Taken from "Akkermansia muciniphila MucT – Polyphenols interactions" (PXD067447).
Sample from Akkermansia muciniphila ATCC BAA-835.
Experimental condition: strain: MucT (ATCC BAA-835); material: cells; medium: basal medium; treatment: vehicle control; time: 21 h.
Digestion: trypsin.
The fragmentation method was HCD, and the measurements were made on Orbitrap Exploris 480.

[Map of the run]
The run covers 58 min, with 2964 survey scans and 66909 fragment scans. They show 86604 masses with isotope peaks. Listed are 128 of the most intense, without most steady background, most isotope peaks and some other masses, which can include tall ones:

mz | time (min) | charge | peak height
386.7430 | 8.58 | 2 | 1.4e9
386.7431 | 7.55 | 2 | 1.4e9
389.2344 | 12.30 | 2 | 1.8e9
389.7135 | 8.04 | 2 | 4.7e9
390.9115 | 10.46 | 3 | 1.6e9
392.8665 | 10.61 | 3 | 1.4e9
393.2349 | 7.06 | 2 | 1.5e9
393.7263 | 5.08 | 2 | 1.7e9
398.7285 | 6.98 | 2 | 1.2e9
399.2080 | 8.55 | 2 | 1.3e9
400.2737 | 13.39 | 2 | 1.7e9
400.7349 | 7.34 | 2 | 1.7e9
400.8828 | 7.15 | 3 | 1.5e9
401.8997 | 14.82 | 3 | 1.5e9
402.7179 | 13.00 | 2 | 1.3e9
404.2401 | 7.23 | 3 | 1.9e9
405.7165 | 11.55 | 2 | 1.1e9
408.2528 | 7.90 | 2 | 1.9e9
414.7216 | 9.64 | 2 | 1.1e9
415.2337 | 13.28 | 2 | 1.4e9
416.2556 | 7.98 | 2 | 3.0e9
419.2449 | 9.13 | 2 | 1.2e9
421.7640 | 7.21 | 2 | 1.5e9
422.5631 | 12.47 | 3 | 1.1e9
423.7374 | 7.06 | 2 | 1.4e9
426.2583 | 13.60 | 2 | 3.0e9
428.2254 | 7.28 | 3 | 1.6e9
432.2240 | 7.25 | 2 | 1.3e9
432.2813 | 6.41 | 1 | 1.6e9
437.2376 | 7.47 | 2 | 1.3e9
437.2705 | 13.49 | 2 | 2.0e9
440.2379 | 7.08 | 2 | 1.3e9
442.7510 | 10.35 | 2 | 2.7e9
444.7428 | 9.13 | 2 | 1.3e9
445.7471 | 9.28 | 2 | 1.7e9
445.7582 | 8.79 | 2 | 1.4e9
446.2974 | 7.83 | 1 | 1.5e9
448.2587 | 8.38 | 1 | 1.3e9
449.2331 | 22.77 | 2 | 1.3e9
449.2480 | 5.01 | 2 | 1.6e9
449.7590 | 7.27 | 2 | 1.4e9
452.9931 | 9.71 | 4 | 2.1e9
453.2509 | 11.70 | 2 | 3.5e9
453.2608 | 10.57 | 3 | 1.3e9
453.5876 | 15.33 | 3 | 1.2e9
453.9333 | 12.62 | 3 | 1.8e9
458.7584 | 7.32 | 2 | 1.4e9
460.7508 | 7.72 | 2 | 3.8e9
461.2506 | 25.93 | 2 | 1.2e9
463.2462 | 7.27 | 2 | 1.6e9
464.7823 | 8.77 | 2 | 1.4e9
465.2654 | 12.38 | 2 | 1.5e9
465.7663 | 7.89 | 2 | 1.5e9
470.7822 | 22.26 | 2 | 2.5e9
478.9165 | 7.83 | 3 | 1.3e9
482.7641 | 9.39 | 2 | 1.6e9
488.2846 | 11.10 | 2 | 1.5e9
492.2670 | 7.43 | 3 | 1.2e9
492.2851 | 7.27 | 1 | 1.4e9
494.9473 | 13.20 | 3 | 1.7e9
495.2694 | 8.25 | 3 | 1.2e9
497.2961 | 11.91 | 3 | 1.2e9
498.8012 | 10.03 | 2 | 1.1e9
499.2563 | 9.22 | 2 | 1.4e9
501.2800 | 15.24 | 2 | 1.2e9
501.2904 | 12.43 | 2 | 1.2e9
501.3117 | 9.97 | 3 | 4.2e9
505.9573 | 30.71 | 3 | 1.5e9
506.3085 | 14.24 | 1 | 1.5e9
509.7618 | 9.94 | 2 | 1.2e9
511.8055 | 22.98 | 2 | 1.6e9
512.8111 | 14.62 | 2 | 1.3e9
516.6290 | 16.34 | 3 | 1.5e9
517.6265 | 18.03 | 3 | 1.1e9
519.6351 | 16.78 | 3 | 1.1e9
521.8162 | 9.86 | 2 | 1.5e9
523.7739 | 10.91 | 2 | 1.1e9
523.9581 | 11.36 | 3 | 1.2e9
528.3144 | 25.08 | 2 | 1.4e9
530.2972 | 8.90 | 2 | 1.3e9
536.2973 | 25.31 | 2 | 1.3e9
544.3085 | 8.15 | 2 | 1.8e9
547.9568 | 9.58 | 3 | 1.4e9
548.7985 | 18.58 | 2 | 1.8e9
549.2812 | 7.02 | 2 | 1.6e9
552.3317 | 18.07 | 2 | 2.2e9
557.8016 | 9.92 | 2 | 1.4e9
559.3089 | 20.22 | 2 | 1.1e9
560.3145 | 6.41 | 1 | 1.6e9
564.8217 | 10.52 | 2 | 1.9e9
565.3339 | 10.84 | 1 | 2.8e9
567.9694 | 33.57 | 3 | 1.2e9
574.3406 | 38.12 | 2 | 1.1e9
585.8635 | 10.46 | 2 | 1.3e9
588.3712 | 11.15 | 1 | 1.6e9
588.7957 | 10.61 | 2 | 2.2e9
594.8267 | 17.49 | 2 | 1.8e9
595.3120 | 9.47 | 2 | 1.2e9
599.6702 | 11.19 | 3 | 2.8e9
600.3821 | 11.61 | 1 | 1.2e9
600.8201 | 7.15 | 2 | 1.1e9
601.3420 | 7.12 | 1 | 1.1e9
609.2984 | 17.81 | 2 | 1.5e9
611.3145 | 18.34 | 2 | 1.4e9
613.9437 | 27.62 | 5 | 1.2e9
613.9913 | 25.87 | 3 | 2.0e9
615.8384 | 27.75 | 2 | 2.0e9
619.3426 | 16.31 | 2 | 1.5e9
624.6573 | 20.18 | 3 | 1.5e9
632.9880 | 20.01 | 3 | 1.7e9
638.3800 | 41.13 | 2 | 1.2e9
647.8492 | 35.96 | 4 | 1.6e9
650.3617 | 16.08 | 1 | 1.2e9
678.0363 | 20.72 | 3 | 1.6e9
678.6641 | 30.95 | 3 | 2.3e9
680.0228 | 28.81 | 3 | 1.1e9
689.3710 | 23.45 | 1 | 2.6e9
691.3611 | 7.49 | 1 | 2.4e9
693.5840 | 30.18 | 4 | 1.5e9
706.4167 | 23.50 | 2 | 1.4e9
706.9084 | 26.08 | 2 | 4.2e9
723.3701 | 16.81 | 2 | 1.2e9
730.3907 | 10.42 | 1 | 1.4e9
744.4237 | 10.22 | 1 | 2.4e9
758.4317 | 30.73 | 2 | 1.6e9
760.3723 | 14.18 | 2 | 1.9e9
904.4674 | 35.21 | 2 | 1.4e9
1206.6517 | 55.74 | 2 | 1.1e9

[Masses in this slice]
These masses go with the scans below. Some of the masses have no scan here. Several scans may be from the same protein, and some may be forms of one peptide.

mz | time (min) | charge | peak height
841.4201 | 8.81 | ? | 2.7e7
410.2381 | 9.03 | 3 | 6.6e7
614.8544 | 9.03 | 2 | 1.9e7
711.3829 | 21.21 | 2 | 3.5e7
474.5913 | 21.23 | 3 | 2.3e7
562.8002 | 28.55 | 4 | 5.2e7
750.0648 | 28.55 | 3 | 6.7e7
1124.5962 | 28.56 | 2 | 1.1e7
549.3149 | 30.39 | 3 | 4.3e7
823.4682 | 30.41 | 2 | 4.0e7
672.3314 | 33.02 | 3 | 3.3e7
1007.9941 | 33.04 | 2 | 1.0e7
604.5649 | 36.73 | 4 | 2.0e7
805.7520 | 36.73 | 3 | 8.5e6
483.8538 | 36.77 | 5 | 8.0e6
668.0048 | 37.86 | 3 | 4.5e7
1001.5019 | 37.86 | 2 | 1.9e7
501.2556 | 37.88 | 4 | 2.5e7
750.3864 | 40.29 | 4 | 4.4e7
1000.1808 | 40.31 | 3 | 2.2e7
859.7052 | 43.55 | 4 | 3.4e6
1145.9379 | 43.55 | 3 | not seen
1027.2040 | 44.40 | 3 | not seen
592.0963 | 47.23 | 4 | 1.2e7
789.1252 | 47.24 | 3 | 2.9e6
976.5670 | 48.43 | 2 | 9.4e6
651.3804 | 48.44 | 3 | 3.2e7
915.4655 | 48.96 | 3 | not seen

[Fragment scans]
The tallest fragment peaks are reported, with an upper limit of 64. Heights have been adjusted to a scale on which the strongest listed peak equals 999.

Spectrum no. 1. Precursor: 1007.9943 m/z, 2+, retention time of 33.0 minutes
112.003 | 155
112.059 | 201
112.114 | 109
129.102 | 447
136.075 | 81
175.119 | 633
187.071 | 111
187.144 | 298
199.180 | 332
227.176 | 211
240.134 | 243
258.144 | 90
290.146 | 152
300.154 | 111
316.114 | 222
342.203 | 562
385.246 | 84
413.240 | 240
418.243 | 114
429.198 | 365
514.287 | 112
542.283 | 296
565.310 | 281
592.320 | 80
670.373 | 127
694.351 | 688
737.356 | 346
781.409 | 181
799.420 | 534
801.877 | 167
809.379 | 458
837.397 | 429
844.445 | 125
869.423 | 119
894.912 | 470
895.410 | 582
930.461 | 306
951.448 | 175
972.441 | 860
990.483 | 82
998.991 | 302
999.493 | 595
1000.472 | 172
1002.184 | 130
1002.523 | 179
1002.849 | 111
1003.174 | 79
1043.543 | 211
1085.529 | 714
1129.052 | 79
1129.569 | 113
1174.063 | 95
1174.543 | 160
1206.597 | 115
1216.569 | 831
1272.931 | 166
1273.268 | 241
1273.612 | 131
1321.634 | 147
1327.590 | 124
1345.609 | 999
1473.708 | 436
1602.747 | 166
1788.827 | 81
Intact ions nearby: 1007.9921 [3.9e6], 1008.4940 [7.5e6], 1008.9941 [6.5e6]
Peptide call: LLDAEKEMLYDEFKDR, firm
From: Transcription termination/antitermination protein NusA (nusA, B2UQQ4)
Matched peaks: {"136.075": "imm. Y", "175.119": "y1+", "187.071": "DA internal", "199.180": "a2+", "227.176": "b2+", "240.134": "EK-H2O internal", "258.144": "EK internal", "290.146": "y2+", "300.154": "LDA internal", "316.114": "DAE internal", "342.203": "b3+", "385.246": "a4+", "413.240": "b4+", "418.243": "y3+", "429.198": "LDAE internal", "514.287": "a5+", "542.283": "b5+", "565.310": "y4+", "670.373": "b6+", "694.351": "y5+", "737.356": "y11++", "781.409": "b7-H2O+", "799.420": "b7+", "801.877": "y12++", "809.379": "y6+", "837.397": "y13++", "894.912": "y14++", "895.410": "y14++ iso1", "930.461": "b8+", "951.448": "y15++", "972.441": "y7+", "998.991": "parent-H2O++", "999.493": "parent-H2O++ iso1", "1043.543": "b9+", "1085.529": "y8+", "1206.597": "b10+", "1216.569": "y9+", "1321.634": "b11+", "1327.590": "y10-H2O+", "1345.609": "y10+", "1473.708": "y11+", "1602.747": "y12+", "1788.827": "y14+"}

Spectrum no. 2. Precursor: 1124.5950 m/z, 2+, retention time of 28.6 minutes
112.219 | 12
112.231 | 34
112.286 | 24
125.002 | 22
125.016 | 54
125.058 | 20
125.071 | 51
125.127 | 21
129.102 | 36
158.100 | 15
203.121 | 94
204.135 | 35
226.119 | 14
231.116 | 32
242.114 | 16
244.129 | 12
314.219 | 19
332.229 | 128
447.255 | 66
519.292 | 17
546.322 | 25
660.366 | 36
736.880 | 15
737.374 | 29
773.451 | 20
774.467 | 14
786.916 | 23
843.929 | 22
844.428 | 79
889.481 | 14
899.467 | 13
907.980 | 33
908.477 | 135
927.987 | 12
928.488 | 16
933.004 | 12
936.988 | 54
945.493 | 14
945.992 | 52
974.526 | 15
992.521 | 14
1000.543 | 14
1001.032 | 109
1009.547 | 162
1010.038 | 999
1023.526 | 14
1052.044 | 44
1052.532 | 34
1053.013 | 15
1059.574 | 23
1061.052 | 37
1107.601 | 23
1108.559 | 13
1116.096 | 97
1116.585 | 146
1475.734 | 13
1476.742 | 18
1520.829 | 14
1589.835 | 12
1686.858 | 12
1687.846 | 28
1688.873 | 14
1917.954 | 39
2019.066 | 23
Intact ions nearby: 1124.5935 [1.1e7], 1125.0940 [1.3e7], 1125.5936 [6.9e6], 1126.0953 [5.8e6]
Peptide call: MVPGSGSINYLRAEINVDKGK, good
From: Transcription termination/antitermination protein NusA (nusA, B2UQQ4)
Matched peaks: {"129.102": "y1-H2O+", "203.121": "a2+", "204.135": "y2+", "231.116": "b2+", "242.114": "PGS internal", "314.219": "y3-H2O+", "332.229": "y3+", "447.255": "y4+", "546.322": "y5+", "660.366": "y6+", "773.451": "y7+", "1475.734": "b14+", "1476.742": "b14+ iso1"}

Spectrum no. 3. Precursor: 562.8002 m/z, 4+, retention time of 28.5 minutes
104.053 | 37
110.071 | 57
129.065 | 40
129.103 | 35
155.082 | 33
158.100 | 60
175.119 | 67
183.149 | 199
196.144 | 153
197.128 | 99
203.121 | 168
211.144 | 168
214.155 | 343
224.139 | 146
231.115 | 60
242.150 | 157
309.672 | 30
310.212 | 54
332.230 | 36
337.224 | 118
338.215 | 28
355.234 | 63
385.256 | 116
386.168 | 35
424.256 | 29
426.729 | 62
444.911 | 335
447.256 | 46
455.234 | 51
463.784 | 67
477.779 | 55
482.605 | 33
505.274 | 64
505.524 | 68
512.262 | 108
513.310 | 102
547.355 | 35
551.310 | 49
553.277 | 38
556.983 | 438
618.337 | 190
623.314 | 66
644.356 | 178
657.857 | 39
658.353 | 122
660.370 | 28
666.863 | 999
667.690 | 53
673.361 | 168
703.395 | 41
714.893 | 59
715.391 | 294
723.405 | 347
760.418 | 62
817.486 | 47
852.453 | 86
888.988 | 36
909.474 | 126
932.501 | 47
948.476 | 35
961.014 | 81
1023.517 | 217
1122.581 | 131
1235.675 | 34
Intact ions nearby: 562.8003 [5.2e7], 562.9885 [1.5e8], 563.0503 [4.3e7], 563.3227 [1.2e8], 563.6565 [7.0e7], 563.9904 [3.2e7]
The same neutral mass as scan 2, at another charge and at about the same time. The peaks in common include that scan's b2+, y3+, y4+ and y6+.
Peptide call: MVPGSGSINYLRAEINVDKGK, good
From: Transcription termination/antitermination protein NusA (nusA, B2UQQ4)
Matched peaks: {"104.053": "imm. M", "129.103": "y1-H2O+", "203.121": "a2+", "231.115": "b2+", "332.230": "y3+", "447.256": "y4+", "505.274": "y19++++", "505.524": "y19++++ iso1", "660.370": "y6+", "673.361": "y19+++", "703.395": "y12++", "760.418": "y13++", "888.988": "y16++", "932.501": "y17++", "961.014": "y18++"}

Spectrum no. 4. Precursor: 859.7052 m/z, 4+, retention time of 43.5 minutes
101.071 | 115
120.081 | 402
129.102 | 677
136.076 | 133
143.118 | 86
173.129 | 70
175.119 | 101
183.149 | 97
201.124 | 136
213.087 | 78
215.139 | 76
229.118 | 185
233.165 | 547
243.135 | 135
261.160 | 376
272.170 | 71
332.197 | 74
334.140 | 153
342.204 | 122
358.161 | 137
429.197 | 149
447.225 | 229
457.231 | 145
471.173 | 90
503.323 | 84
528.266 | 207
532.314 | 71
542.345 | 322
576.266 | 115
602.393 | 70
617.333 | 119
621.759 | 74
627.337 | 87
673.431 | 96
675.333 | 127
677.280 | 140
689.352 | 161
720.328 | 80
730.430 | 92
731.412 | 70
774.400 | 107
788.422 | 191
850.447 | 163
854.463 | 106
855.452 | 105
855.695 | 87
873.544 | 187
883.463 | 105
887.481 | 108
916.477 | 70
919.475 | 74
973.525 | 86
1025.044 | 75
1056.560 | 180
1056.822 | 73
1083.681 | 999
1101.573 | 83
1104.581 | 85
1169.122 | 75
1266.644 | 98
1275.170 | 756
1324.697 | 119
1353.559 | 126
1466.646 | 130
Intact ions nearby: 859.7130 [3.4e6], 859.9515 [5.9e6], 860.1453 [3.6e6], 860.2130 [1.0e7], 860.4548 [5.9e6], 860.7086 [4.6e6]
Peptide call: IFADLEVVPDEEYSDKFNQIPLSLAVKLDK, good
From: Transcription termination/antitermination protein NusA (nusA, B2UQQ4)
Matched peaks: {"101.071": "imm. Q", "120.081": "imm. F", "129.102": "y1-H2O+", "136.076": "imm. Y", "173.129": "LS-CO internal", "201.124": "LS internal", "213.087": "PD internal", "215.139": "LE-CO internal", "229.118": "DL internal", "233.165": "a2+", "243.135": "LE internal", "261.160": "b2+", "332.197": "b3+", "334.140": "FAD internal", "342.204": "LEV internal", "358.161": "DLE internal", "429.197": "ADLE internal", "447.225": "b4+", "457.231": "DLEV internal", "471.173": "PDEE internal", "503.323": "y4+", "542.345": "y10++", "602.393": "y5+", "673.431": "y6+", "689.352": "b6+", "788.422": "b7+", "850.447": "y22+++", "855.452": "parent-NH3++++", "855.695": "parent-NH3++++ iso1", "873.544": "y8+", "883.463": "y23+++", "887.481": "b8+", "916.477": "y24+++", "1083.681": "y10+", "1169.122": "y20++", "1266.644": "y22-NH3++", "1275.170": "y22++", "1324.697": "y23++"}

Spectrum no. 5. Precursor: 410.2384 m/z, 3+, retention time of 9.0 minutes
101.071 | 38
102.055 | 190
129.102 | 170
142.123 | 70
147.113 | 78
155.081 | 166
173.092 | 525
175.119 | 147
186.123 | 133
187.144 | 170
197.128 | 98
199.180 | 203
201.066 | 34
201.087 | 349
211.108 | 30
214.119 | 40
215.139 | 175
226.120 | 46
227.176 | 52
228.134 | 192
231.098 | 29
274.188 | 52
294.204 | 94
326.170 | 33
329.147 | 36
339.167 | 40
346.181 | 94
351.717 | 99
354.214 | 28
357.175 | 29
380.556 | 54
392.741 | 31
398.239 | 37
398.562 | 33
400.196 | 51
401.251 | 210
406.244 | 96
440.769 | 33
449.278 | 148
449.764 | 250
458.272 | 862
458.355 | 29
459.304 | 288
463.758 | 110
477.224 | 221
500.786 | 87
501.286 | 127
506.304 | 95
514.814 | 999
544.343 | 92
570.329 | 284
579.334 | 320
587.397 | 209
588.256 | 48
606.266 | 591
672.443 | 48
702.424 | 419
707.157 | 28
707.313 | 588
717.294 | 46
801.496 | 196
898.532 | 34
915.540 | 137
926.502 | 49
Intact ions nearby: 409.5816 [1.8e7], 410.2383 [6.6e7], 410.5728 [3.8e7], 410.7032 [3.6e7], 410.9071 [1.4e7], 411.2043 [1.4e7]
Peptide call: AEINVDKGKVR, firm
From: Transcription termination/antitermination protein NusA (nusA, B2UQQ4)
Matched peaks: {"102.055": "imm. E", "173.092": "a2+", "175.119": "y1+", "186.123": "KG internal", "201.087": "b2+", "214.119": "NV internal", "228.134": "IN internal", "274.188": "y2+", "294.204": "y5++", "329.147": "NVD internal", "339.167": "EIN-H2O internal", "351.717": "y6++", "357.175": "EIN internal", "392.741": "y7-NH3++", "401.251": "y7++", "449.764": "y8-NH3++", "458.272": "y8++", "459.304": "y4+", "506.304": "y9-NH3++", "514.814": "y9++", "570.329": "y10-H2O++", "579.334": "y10++", "587.397": "y5+", "702.424": "y6+", "801.496": "y7+", "915.540": "y8+"}
Probably mixed in: ITEMGNR (2+), giving b2+ 215.139, y3+ 346.181, y4+ 477.224, y5+ 606.266, y6+ 707.313

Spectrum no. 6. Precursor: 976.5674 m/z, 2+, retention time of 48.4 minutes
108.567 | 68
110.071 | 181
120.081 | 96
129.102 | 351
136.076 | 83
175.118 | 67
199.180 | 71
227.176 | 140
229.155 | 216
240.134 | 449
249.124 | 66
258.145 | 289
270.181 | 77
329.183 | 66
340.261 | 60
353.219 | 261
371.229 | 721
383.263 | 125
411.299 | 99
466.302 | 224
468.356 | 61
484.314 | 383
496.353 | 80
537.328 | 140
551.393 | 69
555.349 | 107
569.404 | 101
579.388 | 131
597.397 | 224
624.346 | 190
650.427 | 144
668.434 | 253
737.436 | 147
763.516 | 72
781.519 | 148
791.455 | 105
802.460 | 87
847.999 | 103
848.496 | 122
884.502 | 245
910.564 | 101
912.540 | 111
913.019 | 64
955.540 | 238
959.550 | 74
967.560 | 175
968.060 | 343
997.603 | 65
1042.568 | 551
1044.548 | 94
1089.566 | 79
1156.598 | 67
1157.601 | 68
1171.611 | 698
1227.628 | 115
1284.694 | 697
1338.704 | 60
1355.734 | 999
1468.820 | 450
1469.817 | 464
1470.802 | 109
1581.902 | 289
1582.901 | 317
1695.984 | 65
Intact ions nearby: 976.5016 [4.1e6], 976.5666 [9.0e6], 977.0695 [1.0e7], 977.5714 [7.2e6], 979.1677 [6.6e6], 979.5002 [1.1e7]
Peptide call: EKILLALESAFLSAYRK, firm
From: Transcription termination/antitermination protein NusA (nusA, B2UQQ4)
Matched peaks: {"120.081": "imm. F", "129.102": "y1-H2O+", "136.076": "imm. Y", "199.180": "IL-CO internal", "227.176": "IL internal", "240.134": "b2-H2O+", "258.145": "b2+", "340.261": "ILL internal", "353.219": "b3-H2O+", "371.229": "b3+", "411.299": "ILLA internal", "466.302": "b4-H2O+", "468.356": "KILL internal", "484.314": "b4+", "569.404": "a5+", "579.388": "b5-H2O+", "597.397": "b5+", "624.346": "y5+", "650.427": "b6-H2O+", "668.434": "b6+", "737.436": "y6+", "763.516": "b7-H2O+", "781.519": "b7+", "791.455": "y14++", "847.999": "y15++", "848.496": "y15++ iso1", "884.502": "y7+", "910.564": "b8+", "955.540": "y8+", "967.560": "parent-H2O++", "968.060": "parent-NH3++", "997.603": "b9+", "1042.568": "y9+", "1171.611": "y10+", "1284.694": "y11+", "1338.704": "y12-NH3+", "1355.734": "y12+", "1468.820": "y13+", "1469.817": "b14-NH3+", "1581.902": "y14+", "1582.901": "y14+ iso1"}

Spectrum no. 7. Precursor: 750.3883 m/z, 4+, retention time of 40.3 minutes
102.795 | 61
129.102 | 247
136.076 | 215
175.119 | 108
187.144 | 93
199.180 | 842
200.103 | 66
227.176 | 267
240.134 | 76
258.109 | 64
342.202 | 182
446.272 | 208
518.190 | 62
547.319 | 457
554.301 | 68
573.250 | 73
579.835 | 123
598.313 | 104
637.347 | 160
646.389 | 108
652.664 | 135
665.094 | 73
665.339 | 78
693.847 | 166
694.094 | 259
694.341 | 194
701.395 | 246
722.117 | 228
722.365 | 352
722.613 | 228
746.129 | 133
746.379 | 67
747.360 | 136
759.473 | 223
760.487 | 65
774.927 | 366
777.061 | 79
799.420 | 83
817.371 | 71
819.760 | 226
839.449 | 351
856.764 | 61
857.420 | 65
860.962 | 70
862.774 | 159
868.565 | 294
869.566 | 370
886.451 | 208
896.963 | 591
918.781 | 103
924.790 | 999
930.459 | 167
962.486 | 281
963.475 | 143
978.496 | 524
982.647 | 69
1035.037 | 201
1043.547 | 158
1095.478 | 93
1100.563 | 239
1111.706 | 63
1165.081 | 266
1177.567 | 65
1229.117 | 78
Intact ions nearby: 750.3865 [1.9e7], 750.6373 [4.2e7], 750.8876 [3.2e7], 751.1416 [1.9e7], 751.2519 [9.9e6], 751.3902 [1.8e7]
Against scan 1, the neutral mass is about 983.55 Da heavier. Shared peaks include that scan's b2+, b3+, b7+, b8+, b9+ and y1+. Moved by the same mass, divided by the ion's charge: that scan's y11++ to 1229.117 (y21++ here).
Peptide call: LLDAEKEMLYDEFKDRAGDLVTGTIR, firm
From: Transcription termination/antitermination protein NusA (nusA, B2UQQ4)
Matched peaks: {"136.076": "imm. Y", "175.119": "y1+", "199.180": "a2+", "227.176": "b2+", "342.202": "b3+", "446.272": "y4+", "547.319": "y5+", "579.835": "y11++", "598.313": "y16+++", "637.347": "y12++", "646.389": "y6+", "652.664": "y17+++", "693.847": "y24++++", "694.094": "y24++++ iso1", "694.341": "y24++++ iso2", "701.395": "y13++", "722.117": "y25++++", "722.365": "y25++++ iso1", "722.613": "y25++++ iso2", "746.129": "parent-NH3++++", "746.379": "parent-NH3++++ iso1", "747.360": "b19+++", "759.473": "y7+", "774.927": "y14++", "777.061": "y20+++", "799.420": "b7+", "819.760": "y21+++", "839.449": "y15++", "862.774": "y22+++", "886.451": "y23+++", "896.963": "y16++", "924.790": "y24+++", "930.459": "b8+", "962.486": "y25+++", "978.496": "y17++", "1035.037": "y18++", "1043.547": "b9+", "1100.563": "y19++", "1165.081": "y20++", "1229.117": "y21++"}

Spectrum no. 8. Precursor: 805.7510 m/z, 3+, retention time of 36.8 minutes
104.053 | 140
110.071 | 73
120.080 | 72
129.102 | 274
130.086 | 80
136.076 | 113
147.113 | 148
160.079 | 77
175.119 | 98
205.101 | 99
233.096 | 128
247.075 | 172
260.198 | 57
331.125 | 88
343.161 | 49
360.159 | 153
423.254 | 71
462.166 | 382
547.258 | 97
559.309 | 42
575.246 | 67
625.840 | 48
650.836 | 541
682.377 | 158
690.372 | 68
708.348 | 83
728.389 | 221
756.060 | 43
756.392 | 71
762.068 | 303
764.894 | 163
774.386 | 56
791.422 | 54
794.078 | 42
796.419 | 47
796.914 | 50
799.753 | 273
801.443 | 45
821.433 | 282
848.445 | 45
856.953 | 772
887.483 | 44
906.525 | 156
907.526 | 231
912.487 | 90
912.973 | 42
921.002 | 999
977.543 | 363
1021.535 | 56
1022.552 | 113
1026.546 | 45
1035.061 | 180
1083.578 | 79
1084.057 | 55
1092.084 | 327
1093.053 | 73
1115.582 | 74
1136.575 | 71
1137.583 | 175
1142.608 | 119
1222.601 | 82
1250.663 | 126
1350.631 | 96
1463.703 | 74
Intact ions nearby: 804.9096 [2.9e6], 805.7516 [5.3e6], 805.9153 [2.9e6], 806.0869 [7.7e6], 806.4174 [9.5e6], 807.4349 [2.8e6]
Peptide call: MTNDIKALIDYYEREKGLSR, firm
From: Transcription termination/antitermination protein NusA (nusA, B2UQQ4)
Matched peaks: {"104.053": "imm. M", "136.076": "imm. Y", "175.119": "y1+", "205.101": "a2+", "233.096": "b2+", "331.125": "TND internal", "343.161": "NDI internal", "423.254": "y7++", "462.166": "b4+", "547.258": "a5+", "575.246": "b5+", "650.836": "y10++", "690.372": "y17+++", "708.348": "y11++", "728.389": "y18+++", "756.392": "y12-NH3++", "762.068": "y19+++", "764.894": "y12++", "774.386": "b7+", "799.753": "parent-H2O+++", "821.433": "y13++", "848.445": "y14-NH3++", "856.953": "y14++", "887.483": "b8+", "912.487": "y15-NH3++", "921.002": "y15++", "977.543": "y16++", "1026.546": "y17-NH3++", "1035.061": "y17++", "1083.578": "y18-NH3++", "1092.084": "y18++", "1115.582": "b10+", "1137.583": "y9+", "1142.608": "y19++"}

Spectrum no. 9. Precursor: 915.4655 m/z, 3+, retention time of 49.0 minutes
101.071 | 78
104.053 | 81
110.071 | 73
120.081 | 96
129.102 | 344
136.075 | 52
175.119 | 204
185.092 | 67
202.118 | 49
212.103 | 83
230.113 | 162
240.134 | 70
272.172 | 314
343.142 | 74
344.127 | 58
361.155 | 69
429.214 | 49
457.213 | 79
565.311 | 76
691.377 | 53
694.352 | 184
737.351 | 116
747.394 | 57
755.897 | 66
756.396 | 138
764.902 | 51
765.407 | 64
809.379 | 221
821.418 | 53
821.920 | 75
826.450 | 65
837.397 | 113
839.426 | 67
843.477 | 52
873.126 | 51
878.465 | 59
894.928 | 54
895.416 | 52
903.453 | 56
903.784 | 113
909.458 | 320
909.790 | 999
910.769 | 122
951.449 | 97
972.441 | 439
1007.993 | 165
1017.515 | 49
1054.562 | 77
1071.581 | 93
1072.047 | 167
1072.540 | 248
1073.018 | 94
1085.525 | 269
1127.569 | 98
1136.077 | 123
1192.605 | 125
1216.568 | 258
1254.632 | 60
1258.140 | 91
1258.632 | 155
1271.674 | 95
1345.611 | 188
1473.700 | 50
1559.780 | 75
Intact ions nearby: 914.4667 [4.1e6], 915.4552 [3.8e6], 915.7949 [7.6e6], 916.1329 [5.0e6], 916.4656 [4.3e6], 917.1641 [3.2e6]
Against scan 1, the neutral mass is about 729.40 Da heavier. Shared peaks include scan 1's y7+, y8+, y9+, y10+, y11+, y11++, y13++ and y15++. Shifted by that mass: that scan's b3+ to 1071.581 (b9+ here), b5+ to 1271.674 (b11+ here).
Peptide call: QTMLQKLLDAEKEMLYDEFKDR, good
From: Transcription termination/antitermination protein NusA (nusA, B2UQQ4)
Matched peaks: {"101.071": "a1+", "104.053": "imm. M", "120.081": "imm. F", "136.075": "imm. Y", "175.119": "y1+", "202.118": "a2+", "212.103": "b2-H2O+", "230.113": "b2+", "343.142": "b3-H2O+", "344.127": "b3-NH3+", "361.155": "b3+", "457.213": "b4-NH3+", "565.311": "y4+", "691.377": "b12-H2O++", "694.352": "y5+", "737.351": "y11++", "755.897": "b13-H2O++", "756.396": "b13-NH3++", "764.902": "b13++", "765.407": "b13++ iso1", "809.379": "y6+", "821.418": "b14-H2O++", "821.920": "b14-NH3++", "826.450": "b7-NH3+", "837.397": "y13++", "843.477": "b7+", "878.465": "b15-NH3++", "909.458": "parent-H2O+++", "909.790": "parent-NH3+++", "951.449": "y15++", "972.441": "y7+", "1007.993": "y16++", "1017.515": "b17-NH3++", "1054.562": "b9-NH3+", "1071.581": "b9+", "1072.047": "y17++", "1072.540": "y17++ iso1", "1085.525": "y8+", "1127.569": "y18-NH3++", "1136.077": "y18++", "1192.605": "y19++", "1216.568": "y9+", "1254.632": "b11-NH3+", "1258.140": "y20++", "1258.632": "y20++ iso1", "1271.674": "b11+", "1345.611": "y10+", "1473.700": "y11+"}

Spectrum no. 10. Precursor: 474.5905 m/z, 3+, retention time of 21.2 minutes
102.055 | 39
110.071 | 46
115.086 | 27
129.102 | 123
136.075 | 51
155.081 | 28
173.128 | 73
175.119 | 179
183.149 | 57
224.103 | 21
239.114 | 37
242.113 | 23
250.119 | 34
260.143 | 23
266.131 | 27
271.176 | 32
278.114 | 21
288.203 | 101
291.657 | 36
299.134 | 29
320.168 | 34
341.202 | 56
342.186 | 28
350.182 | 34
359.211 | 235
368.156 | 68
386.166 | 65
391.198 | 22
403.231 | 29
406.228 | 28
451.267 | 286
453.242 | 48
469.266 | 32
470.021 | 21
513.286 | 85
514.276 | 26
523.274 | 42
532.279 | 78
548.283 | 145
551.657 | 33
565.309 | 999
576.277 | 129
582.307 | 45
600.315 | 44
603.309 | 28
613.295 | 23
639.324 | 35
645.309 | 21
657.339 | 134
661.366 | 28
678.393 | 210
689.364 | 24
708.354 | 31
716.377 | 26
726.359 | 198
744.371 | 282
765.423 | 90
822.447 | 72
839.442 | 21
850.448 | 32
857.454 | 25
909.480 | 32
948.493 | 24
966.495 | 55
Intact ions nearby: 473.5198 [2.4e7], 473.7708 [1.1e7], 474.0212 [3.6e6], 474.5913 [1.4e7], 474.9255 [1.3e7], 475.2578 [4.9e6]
Peptide call: KMVPGSGSINYLR, firm
From: Transcription termination/antitermination protein NusA (nusA, B2UQQ4)
Matched peaks: {"136.075": "imm. Y", "155.081": "PG internal", "175.119": "y1+", "224.103": "PGS-H2O internal", "242.113": "PGS internal", "250.119": "NY-CO internal", "260.143": "b2+", "271.176": "y2-NH3+", "278.114": "NY internal", "288.203": "y2+", "291.657": "b6-H2O++", "299.134": "PGSG internal", "320.168": "b7-H2O++", "341.202": "b3-H2O+", "342.186": "b3-NH3+", "359.211": "b3+", "386.166": "PGSGS internal", "391.198": "INY internal", "451.267": "y3+", "513.286": "b5+", "523.274": "y10-H2O++", "532.279": "y10++", "548.283": "y4-NH3+", "565.309": "y4+", "582.307": "b6-H2O+", "600.315": "b6+", "639.324": "b7-H2O+", "657.339": "b7+", "661.366": "y5-NH3+", "678.393": "y5+", "716.377": "a8+", "726.359": "b8-H2O+", "744.371": "b8+", "765.423": "y6+", "822.447": "y7+", "839.442": "b9-H2O+", "857.454": "b9+", "909.480": "y8+", "948.493": "y9-H2O+", "966.495": "y9+"}

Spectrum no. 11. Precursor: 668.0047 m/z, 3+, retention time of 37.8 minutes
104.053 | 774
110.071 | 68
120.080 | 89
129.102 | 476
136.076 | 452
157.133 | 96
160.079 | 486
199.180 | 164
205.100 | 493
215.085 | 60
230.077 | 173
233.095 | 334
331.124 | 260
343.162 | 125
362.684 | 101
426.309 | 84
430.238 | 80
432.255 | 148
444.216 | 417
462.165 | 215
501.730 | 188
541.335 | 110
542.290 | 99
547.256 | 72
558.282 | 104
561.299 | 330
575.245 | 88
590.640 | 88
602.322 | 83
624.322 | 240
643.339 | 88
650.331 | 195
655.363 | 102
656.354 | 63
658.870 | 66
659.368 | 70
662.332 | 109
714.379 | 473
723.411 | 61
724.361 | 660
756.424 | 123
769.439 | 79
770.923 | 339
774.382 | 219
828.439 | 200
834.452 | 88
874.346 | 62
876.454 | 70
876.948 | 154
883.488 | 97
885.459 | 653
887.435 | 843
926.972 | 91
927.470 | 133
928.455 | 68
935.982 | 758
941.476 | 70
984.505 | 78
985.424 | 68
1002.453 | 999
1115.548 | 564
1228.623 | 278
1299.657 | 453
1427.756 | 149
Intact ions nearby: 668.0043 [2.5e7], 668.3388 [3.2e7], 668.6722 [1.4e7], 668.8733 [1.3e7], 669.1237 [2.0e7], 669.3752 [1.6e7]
Compared with scan 8, this peptide measures about 413.24 Da lighter. Shared peaks include that scan's b2+, b4+, b5+ and b7+. Moved by the same mass, divided by the ion's charge: that scan's y9+ to 724.361 (y5+ here), y10++ to 444.216 (y6++ here), y11++ to 501.730 (y7++ here), y14++ to 650.331 (y10++ here), y15++ to 714.379 (y11++ here).
Peptide call: MTNDIKALIDYYEREK, firm
From: Transcription termination/antitermination protein NusA (nusA, B2UQQ4)
Matched peaks: {"104.053": "imm. M", "129.102": "y1-H2O+", "136.076": "imm. Y", "205.100": "a2+", "215.085": "b2-H2O+", "230.077": "ND internal", "233.095": "b2+", "331.124": "TND internal", "343.162": "NDI internal", "362.684": "y5++", "426.309": "IKAL internal", "432.255": "y3+", "444.216": "y6++", "462.165": "b4+", "501.730": "y7++", "547.256": "a5+", "561.299": "y4+", "575.245": "b5+", "590.640": "y14+++", "624.322": "y15+++", "650.331": "y10++", "662.332": "parent-NH3+++", "714.379": "y11++", "724.361": "y5+", "770.923": "y12++", "774.382": "b7+", "828.439": "y13++", "876.454": "y14-H2O++", "876.948": "y14-NH3++", "885.459": "y14++", "887.435": "y6+", "926.972": "y15-H2O++", "927.470": "y15-NH3++", "928.455": "b15++", "935.982": "y15++", "985.424": "y7-NH3+", "1002.453": "y7+", "1115.548": "y8+", "1228.623": "y9+", "1299.657": "y10+", "1427.756": "y11+"}

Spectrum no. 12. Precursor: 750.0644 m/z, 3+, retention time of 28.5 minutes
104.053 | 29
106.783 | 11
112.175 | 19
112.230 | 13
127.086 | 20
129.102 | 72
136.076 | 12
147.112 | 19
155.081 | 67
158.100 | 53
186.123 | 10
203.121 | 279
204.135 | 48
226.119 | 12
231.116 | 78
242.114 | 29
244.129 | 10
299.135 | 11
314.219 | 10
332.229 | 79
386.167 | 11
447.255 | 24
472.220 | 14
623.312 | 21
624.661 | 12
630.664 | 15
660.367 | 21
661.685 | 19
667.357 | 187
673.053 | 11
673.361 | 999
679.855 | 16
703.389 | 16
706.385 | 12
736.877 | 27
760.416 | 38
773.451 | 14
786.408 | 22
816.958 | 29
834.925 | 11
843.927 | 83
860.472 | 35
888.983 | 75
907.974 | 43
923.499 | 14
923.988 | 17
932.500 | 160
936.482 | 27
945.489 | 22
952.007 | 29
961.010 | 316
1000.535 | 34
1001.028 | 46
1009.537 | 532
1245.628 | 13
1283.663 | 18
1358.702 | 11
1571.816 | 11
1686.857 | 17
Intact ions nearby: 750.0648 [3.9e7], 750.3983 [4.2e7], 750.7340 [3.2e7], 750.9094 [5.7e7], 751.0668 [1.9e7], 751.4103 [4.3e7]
The same neutral mass as scan 3, at another charge and at about the same time. The peaks in common include scan 3's y4+, y6+, y12++, y13++, y16++, y17++, y18++ and y19+++.
Peptide call: MVPGSGSINYLRAEINVDKGK, firm
From: Transcription termination/antitermination protein NusA (nusA, B2UQQ4)
Matched peaks: {"104.053": "imm. M", "127.086": "PG-CO internal", "129.102": "y1-H2O+", "136.076": "imm. Y", "147.112": "y1+", "155.081": "PG internal", "186.123": "y2-H2O+", "203.121": "a2+", "204.135": "y2+", "231.116": "b2+", "242.114": "PGS internal", "244.129": "DK internal", "299.135": "PGSG internal", "314.219": "y3-H2O+", "332.229": "y3+", "386.167": "PGSGS internal", "447.255": "y4+", "472.220": "b5+", "660.367": "y6+", "673.361": "y19+++", "703.389": "y12++", "706.385": "y20+++", "760.416": "y13++", "773.451": "y7+", "816.958": "y14++", "860.472": "y15++", "888.983": "y16++", "923.499": "y17-H2O++", "923.988": "y17-NH3++", "932.500": "y17++", "952.007": "y18-H2O++", "961.010": "y18++", "1000.535": "y19-H2O++", "1001.028": "y19-NH3++", "1009.537": "y19++"}

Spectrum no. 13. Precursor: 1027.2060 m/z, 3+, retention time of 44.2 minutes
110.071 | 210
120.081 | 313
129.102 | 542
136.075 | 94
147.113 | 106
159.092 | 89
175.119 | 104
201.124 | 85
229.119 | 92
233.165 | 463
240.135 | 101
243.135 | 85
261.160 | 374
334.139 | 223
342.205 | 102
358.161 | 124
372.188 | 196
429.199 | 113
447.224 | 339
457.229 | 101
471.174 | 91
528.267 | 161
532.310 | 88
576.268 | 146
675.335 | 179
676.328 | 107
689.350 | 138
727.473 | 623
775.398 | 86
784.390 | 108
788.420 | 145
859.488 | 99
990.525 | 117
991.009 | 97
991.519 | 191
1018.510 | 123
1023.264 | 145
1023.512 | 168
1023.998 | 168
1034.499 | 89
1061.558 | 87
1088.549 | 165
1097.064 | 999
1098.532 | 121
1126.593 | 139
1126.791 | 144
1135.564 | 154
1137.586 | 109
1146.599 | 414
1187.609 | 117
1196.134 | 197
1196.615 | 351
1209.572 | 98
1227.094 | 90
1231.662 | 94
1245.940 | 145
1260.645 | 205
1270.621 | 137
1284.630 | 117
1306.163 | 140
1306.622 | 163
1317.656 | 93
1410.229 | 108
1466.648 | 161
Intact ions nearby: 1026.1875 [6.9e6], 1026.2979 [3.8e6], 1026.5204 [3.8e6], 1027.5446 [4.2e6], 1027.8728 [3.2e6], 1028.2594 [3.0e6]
Against scan 4, this peptide measures about 356.20 Da lighter. The peaks in common include scan 4's b2+, b4+, b6+ and b7+. Shifted by that mass, divided by the ion's charge: that scan's y10+ to 727.473 (y7+ here), y20++ to 991.009 (y17++ here), y22++ to 1097.064 (y19++ here), y23++ to 1146.599 (y20++ here).
Peptide call: IFADLEVVPDEEYSDKFNQIPLSLAVK, good
From: Transcription termination/antitermination protein NusA (nusA, B2UQQ4)
Matched peaks: {"120.081": "imm. F", "129.102": "y1-H2O+", "136.075": "imm. Y", "147.113": "y1+", "201.124": "LS internal", "229.119": "DL internal", "233.165": "a2+", "243.135": "LE internal", "261.160": "b2+", "334.139": "FAD internal", "342.205": "LEV internal", "358.161": "DLE internal", "429.199": "ADLE internal", "447.224": "b4+", "457.229": "DLEV internal", "471.174": "PDEE internal", "689.350": "b6+", "727.473": "y7+", "788.420": "b7+", "991.009": "y17++", "991.519": "y17++ iso1", "1088.549": "y19-NH3++", "1097.064": "y19++", "1137.586": "y20-H2O++", "1146.599": "y20++", "1187.609": "y21-NH3++", "1196.134": "y21++", "1260.645": "y22++", "1410.229": "y25++"}

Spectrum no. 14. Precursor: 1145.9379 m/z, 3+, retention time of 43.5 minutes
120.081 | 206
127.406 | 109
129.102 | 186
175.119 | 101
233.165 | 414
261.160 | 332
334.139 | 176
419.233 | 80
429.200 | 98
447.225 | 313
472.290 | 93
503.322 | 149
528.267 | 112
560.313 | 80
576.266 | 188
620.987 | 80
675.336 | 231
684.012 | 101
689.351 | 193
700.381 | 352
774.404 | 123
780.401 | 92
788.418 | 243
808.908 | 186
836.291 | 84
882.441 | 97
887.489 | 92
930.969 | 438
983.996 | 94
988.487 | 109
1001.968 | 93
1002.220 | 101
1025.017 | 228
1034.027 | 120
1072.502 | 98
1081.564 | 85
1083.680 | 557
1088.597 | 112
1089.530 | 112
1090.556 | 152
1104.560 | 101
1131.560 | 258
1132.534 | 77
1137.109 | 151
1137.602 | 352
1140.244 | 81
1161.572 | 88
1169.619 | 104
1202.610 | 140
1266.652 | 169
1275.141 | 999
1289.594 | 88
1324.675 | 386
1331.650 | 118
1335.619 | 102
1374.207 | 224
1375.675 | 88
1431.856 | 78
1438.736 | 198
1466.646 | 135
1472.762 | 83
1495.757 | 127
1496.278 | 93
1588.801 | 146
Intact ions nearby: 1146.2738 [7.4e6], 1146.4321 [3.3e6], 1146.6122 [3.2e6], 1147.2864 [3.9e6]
Same neutral mass as scan 4, at another charge and at about the same time. The peaks in common include scan 4's b2+, b4+, b6+, b7+, b8+, y4+, y10+ and y23++.
Peptide call: IFADLEVVPDEEYSDKFNQIPLSLAVKLDK, good
From: Transcription termination/antitermination protein NusA (nusA, B2UQQ4)
Matched peaks: {"120.081": "imm. F", "129.102": "y1-H2O+", "233.165": "a2+", "261.160": "b2+", "334.139": "FAD internal", "429.200": "ADLE internal", "447.225": "b4+", "503.322": "y4+", "560.313": "b5+", "689.351": "b6+", "788.418": "b7+", "887.489": "b8+", "1081.564": "b10-H2O+", "1083.680": "y10+", "1140.244": "parent-NH3+++", "1266.652": "y22-NH3++", "1275.141": "y22++", "1324.675": "y23++", "1374.207": "y24++", "1438.736": "y25++"}

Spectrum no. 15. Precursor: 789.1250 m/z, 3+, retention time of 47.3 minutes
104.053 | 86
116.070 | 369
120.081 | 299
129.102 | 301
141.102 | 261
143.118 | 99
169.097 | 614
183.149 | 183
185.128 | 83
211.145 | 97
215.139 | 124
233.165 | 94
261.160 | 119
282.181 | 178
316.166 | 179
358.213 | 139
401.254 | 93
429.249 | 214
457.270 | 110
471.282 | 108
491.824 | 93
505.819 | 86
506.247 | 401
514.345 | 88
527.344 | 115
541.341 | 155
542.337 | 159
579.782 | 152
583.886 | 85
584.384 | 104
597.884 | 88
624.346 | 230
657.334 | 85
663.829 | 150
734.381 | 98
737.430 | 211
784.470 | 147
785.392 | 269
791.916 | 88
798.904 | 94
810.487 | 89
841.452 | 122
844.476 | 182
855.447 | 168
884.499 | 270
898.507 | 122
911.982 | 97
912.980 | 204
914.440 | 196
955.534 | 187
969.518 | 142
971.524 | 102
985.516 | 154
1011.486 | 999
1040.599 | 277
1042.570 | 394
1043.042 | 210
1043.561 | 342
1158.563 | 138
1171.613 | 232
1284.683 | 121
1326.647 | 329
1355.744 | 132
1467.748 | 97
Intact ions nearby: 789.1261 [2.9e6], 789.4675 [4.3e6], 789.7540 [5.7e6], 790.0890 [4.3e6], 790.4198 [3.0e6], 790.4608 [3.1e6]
Against scan 6, the neutral mass is about 413.23 Da heavier. Recurring here: scan 6's y5+, y6+, y7+, y8+, y9+, y10+, y11+ and y12+. Moved by the same mass: scan 6's b3+ to 784.470 (b7+ here).
Peptide call: GLSREKILLALESAFLSAYRK, good
From: Transcription termination/antitermination protein NusA (nusA, B2UQQ4)
Matched peaks: {"120.081": "imm. F", "129.102": "y1-H2O+", "143.118": "a2+", "505.819": "b9++", "541.341": "b10++", "597.884": "b11++", "624.346": "y5+", "737.430": "y6+", "784.470": "b7+", "884.499": "y7+", "955.534": "y8+", "1042.570": "y9+", "1171.613": "y10+", "1284.683": "y11+", "1355.744": "y12+"}
Probably mixed in: MPIKINFPVPAFPEGASFFTR (3+), giving y5+ 657.334, y7+ 785.392, b7+ 844.476, y8+ 914.440, y9+ 1011.486, b9+ 1040.599, y10+ 1158.563, y12+ 1326.647

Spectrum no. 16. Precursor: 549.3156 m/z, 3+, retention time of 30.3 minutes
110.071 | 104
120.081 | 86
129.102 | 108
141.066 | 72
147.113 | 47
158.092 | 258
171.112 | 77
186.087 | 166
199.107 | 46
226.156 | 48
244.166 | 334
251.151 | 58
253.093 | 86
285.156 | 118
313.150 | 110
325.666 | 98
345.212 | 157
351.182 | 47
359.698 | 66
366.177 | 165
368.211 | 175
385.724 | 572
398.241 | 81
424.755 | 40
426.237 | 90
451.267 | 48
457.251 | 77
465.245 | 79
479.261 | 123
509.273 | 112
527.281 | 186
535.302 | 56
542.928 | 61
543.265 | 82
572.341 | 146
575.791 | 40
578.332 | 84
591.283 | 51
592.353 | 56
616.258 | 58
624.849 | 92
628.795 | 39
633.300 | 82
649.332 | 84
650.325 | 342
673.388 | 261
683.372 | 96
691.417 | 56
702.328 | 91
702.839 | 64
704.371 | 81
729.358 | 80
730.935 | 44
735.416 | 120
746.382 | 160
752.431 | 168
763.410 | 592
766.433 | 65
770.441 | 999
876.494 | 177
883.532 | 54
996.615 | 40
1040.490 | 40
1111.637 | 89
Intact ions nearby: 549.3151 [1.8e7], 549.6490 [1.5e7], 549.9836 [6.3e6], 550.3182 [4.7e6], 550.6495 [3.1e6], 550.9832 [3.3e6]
Peptide call: NAVLHDLLPTNITPK, firm
From: Transcription termination/antitermination protein NusA (nusA, B2UQQ4)
Matched peaks: {"110.071": "imm. H", "129.102": "y1-H2O+", "147.113": "y1+", "158.092": "a2+", "171.112": "AV internal", "186.087": "b2+", "199.107": "PT internal", "226.156": "y2-H2O+", "244.166": "y2+", "251.151": "LH internal", "253.093": "HD internal", "285.156": "b3+", "313.150": "PTN internal", "325.666": "b6++", "345.212": "y3+", "366.177": "LHD internal", "385.724": "y7++", "398.241": "b4+", "426.237": "LPTN internal", "465.245": "VLHD internal", "479.261": "LHDL internal", "527.281": "PTNIT internal", "535.302": "b5+", "572.341": "y5+", "624.849": "y11++", "633.300": "b6-NH3+", "650.325": "b6+", "673.388": "y6+", "735.416": "a7+", "746.382": "b7-NH3+", "752.431": "y7-H2O+", "763.410": "b7+", "770.441": "y7+", "876.494": "b8+", "883.532": "y8+", "996.615": "y9+", "1111.637": "y10+"}

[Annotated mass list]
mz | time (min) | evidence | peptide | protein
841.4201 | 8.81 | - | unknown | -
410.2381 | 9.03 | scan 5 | AEINVDKGKVR | nusA
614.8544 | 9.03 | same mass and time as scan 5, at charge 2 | AEINVDKGKVR | nusA
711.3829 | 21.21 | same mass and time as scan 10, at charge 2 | KMVPGSGSINYLR | nusA
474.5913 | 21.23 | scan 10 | KMVPGSGSINYLR | nusA
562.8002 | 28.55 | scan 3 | MVPGSGSINYLRAEINVDKGK | nusA
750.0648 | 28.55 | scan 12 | MVPGSGSINYLRAEINVDKGK | nusA
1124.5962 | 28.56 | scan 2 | MVPGSGSINYLRAEINVDKGK | nusA
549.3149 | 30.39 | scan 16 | NAVLHDLLPTNITPK | nusA
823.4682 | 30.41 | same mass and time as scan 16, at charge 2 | NAVLHDLLPTNITPK | nusA
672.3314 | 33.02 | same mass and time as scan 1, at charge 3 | LLDAEKEMLYDEFKDR | nusA
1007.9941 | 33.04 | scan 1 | LLDAEKEMLYDEFKDR | nusA
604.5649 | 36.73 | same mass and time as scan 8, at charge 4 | MTNDIKALIDYYEREKGLSR | nusA
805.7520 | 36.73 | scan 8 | MTNDIKALIDYYEREKGLSR | nusA
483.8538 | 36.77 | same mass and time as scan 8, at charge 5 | MTNDIKALIDYYEREKGLSR | nusA
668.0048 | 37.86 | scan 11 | MTNDIKALIDYYEREK | nusA
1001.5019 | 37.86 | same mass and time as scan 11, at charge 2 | MTNDIKALIDYYEREK | nusA
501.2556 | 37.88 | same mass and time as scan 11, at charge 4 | MTNDIKALIDYYEREK | nusA
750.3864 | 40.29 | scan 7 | LLDAEKEMLYDEFKDRAGDLVTGTIR | nusA
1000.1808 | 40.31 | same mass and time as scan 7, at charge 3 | LLDAEKEMLYDEFKDRAGDLVTGTIR | nusA
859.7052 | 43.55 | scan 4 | IFADLEVVPDEEYSDKFNQIPLSLAVKLDK | nusA
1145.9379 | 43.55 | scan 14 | IFADLEVVPDEEYSDKFNQIPLSLAVKLDK | nusA
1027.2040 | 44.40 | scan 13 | IFADLEVVPDEEYSDKFNQIPLSLAVK | nusA
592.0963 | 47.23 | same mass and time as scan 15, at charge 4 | GLSREKILLALESAFLSAYRK | nusA
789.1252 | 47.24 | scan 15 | GLSREKILLALESAFLSAYRK | nusA
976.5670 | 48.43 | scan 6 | EKILLALESAFLSAYRK | nusA
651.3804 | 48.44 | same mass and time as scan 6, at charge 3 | EKILLALESAFLSAYRK | nusA
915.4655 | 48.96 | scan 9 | QTMLQKLLDAEKEMLYDEFKDR | nusA

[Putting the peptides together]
- Scans 1, 2, 3, 4, 5, 6, 7, 8, 9, 10, 11, 12, 13, 14, 15 and 16: 13 peptides of Transcription termination/antitermination protein NusA (nusA, B2UQQ4). These scans cover residues 1-105 and 117-148 of its 431 residues.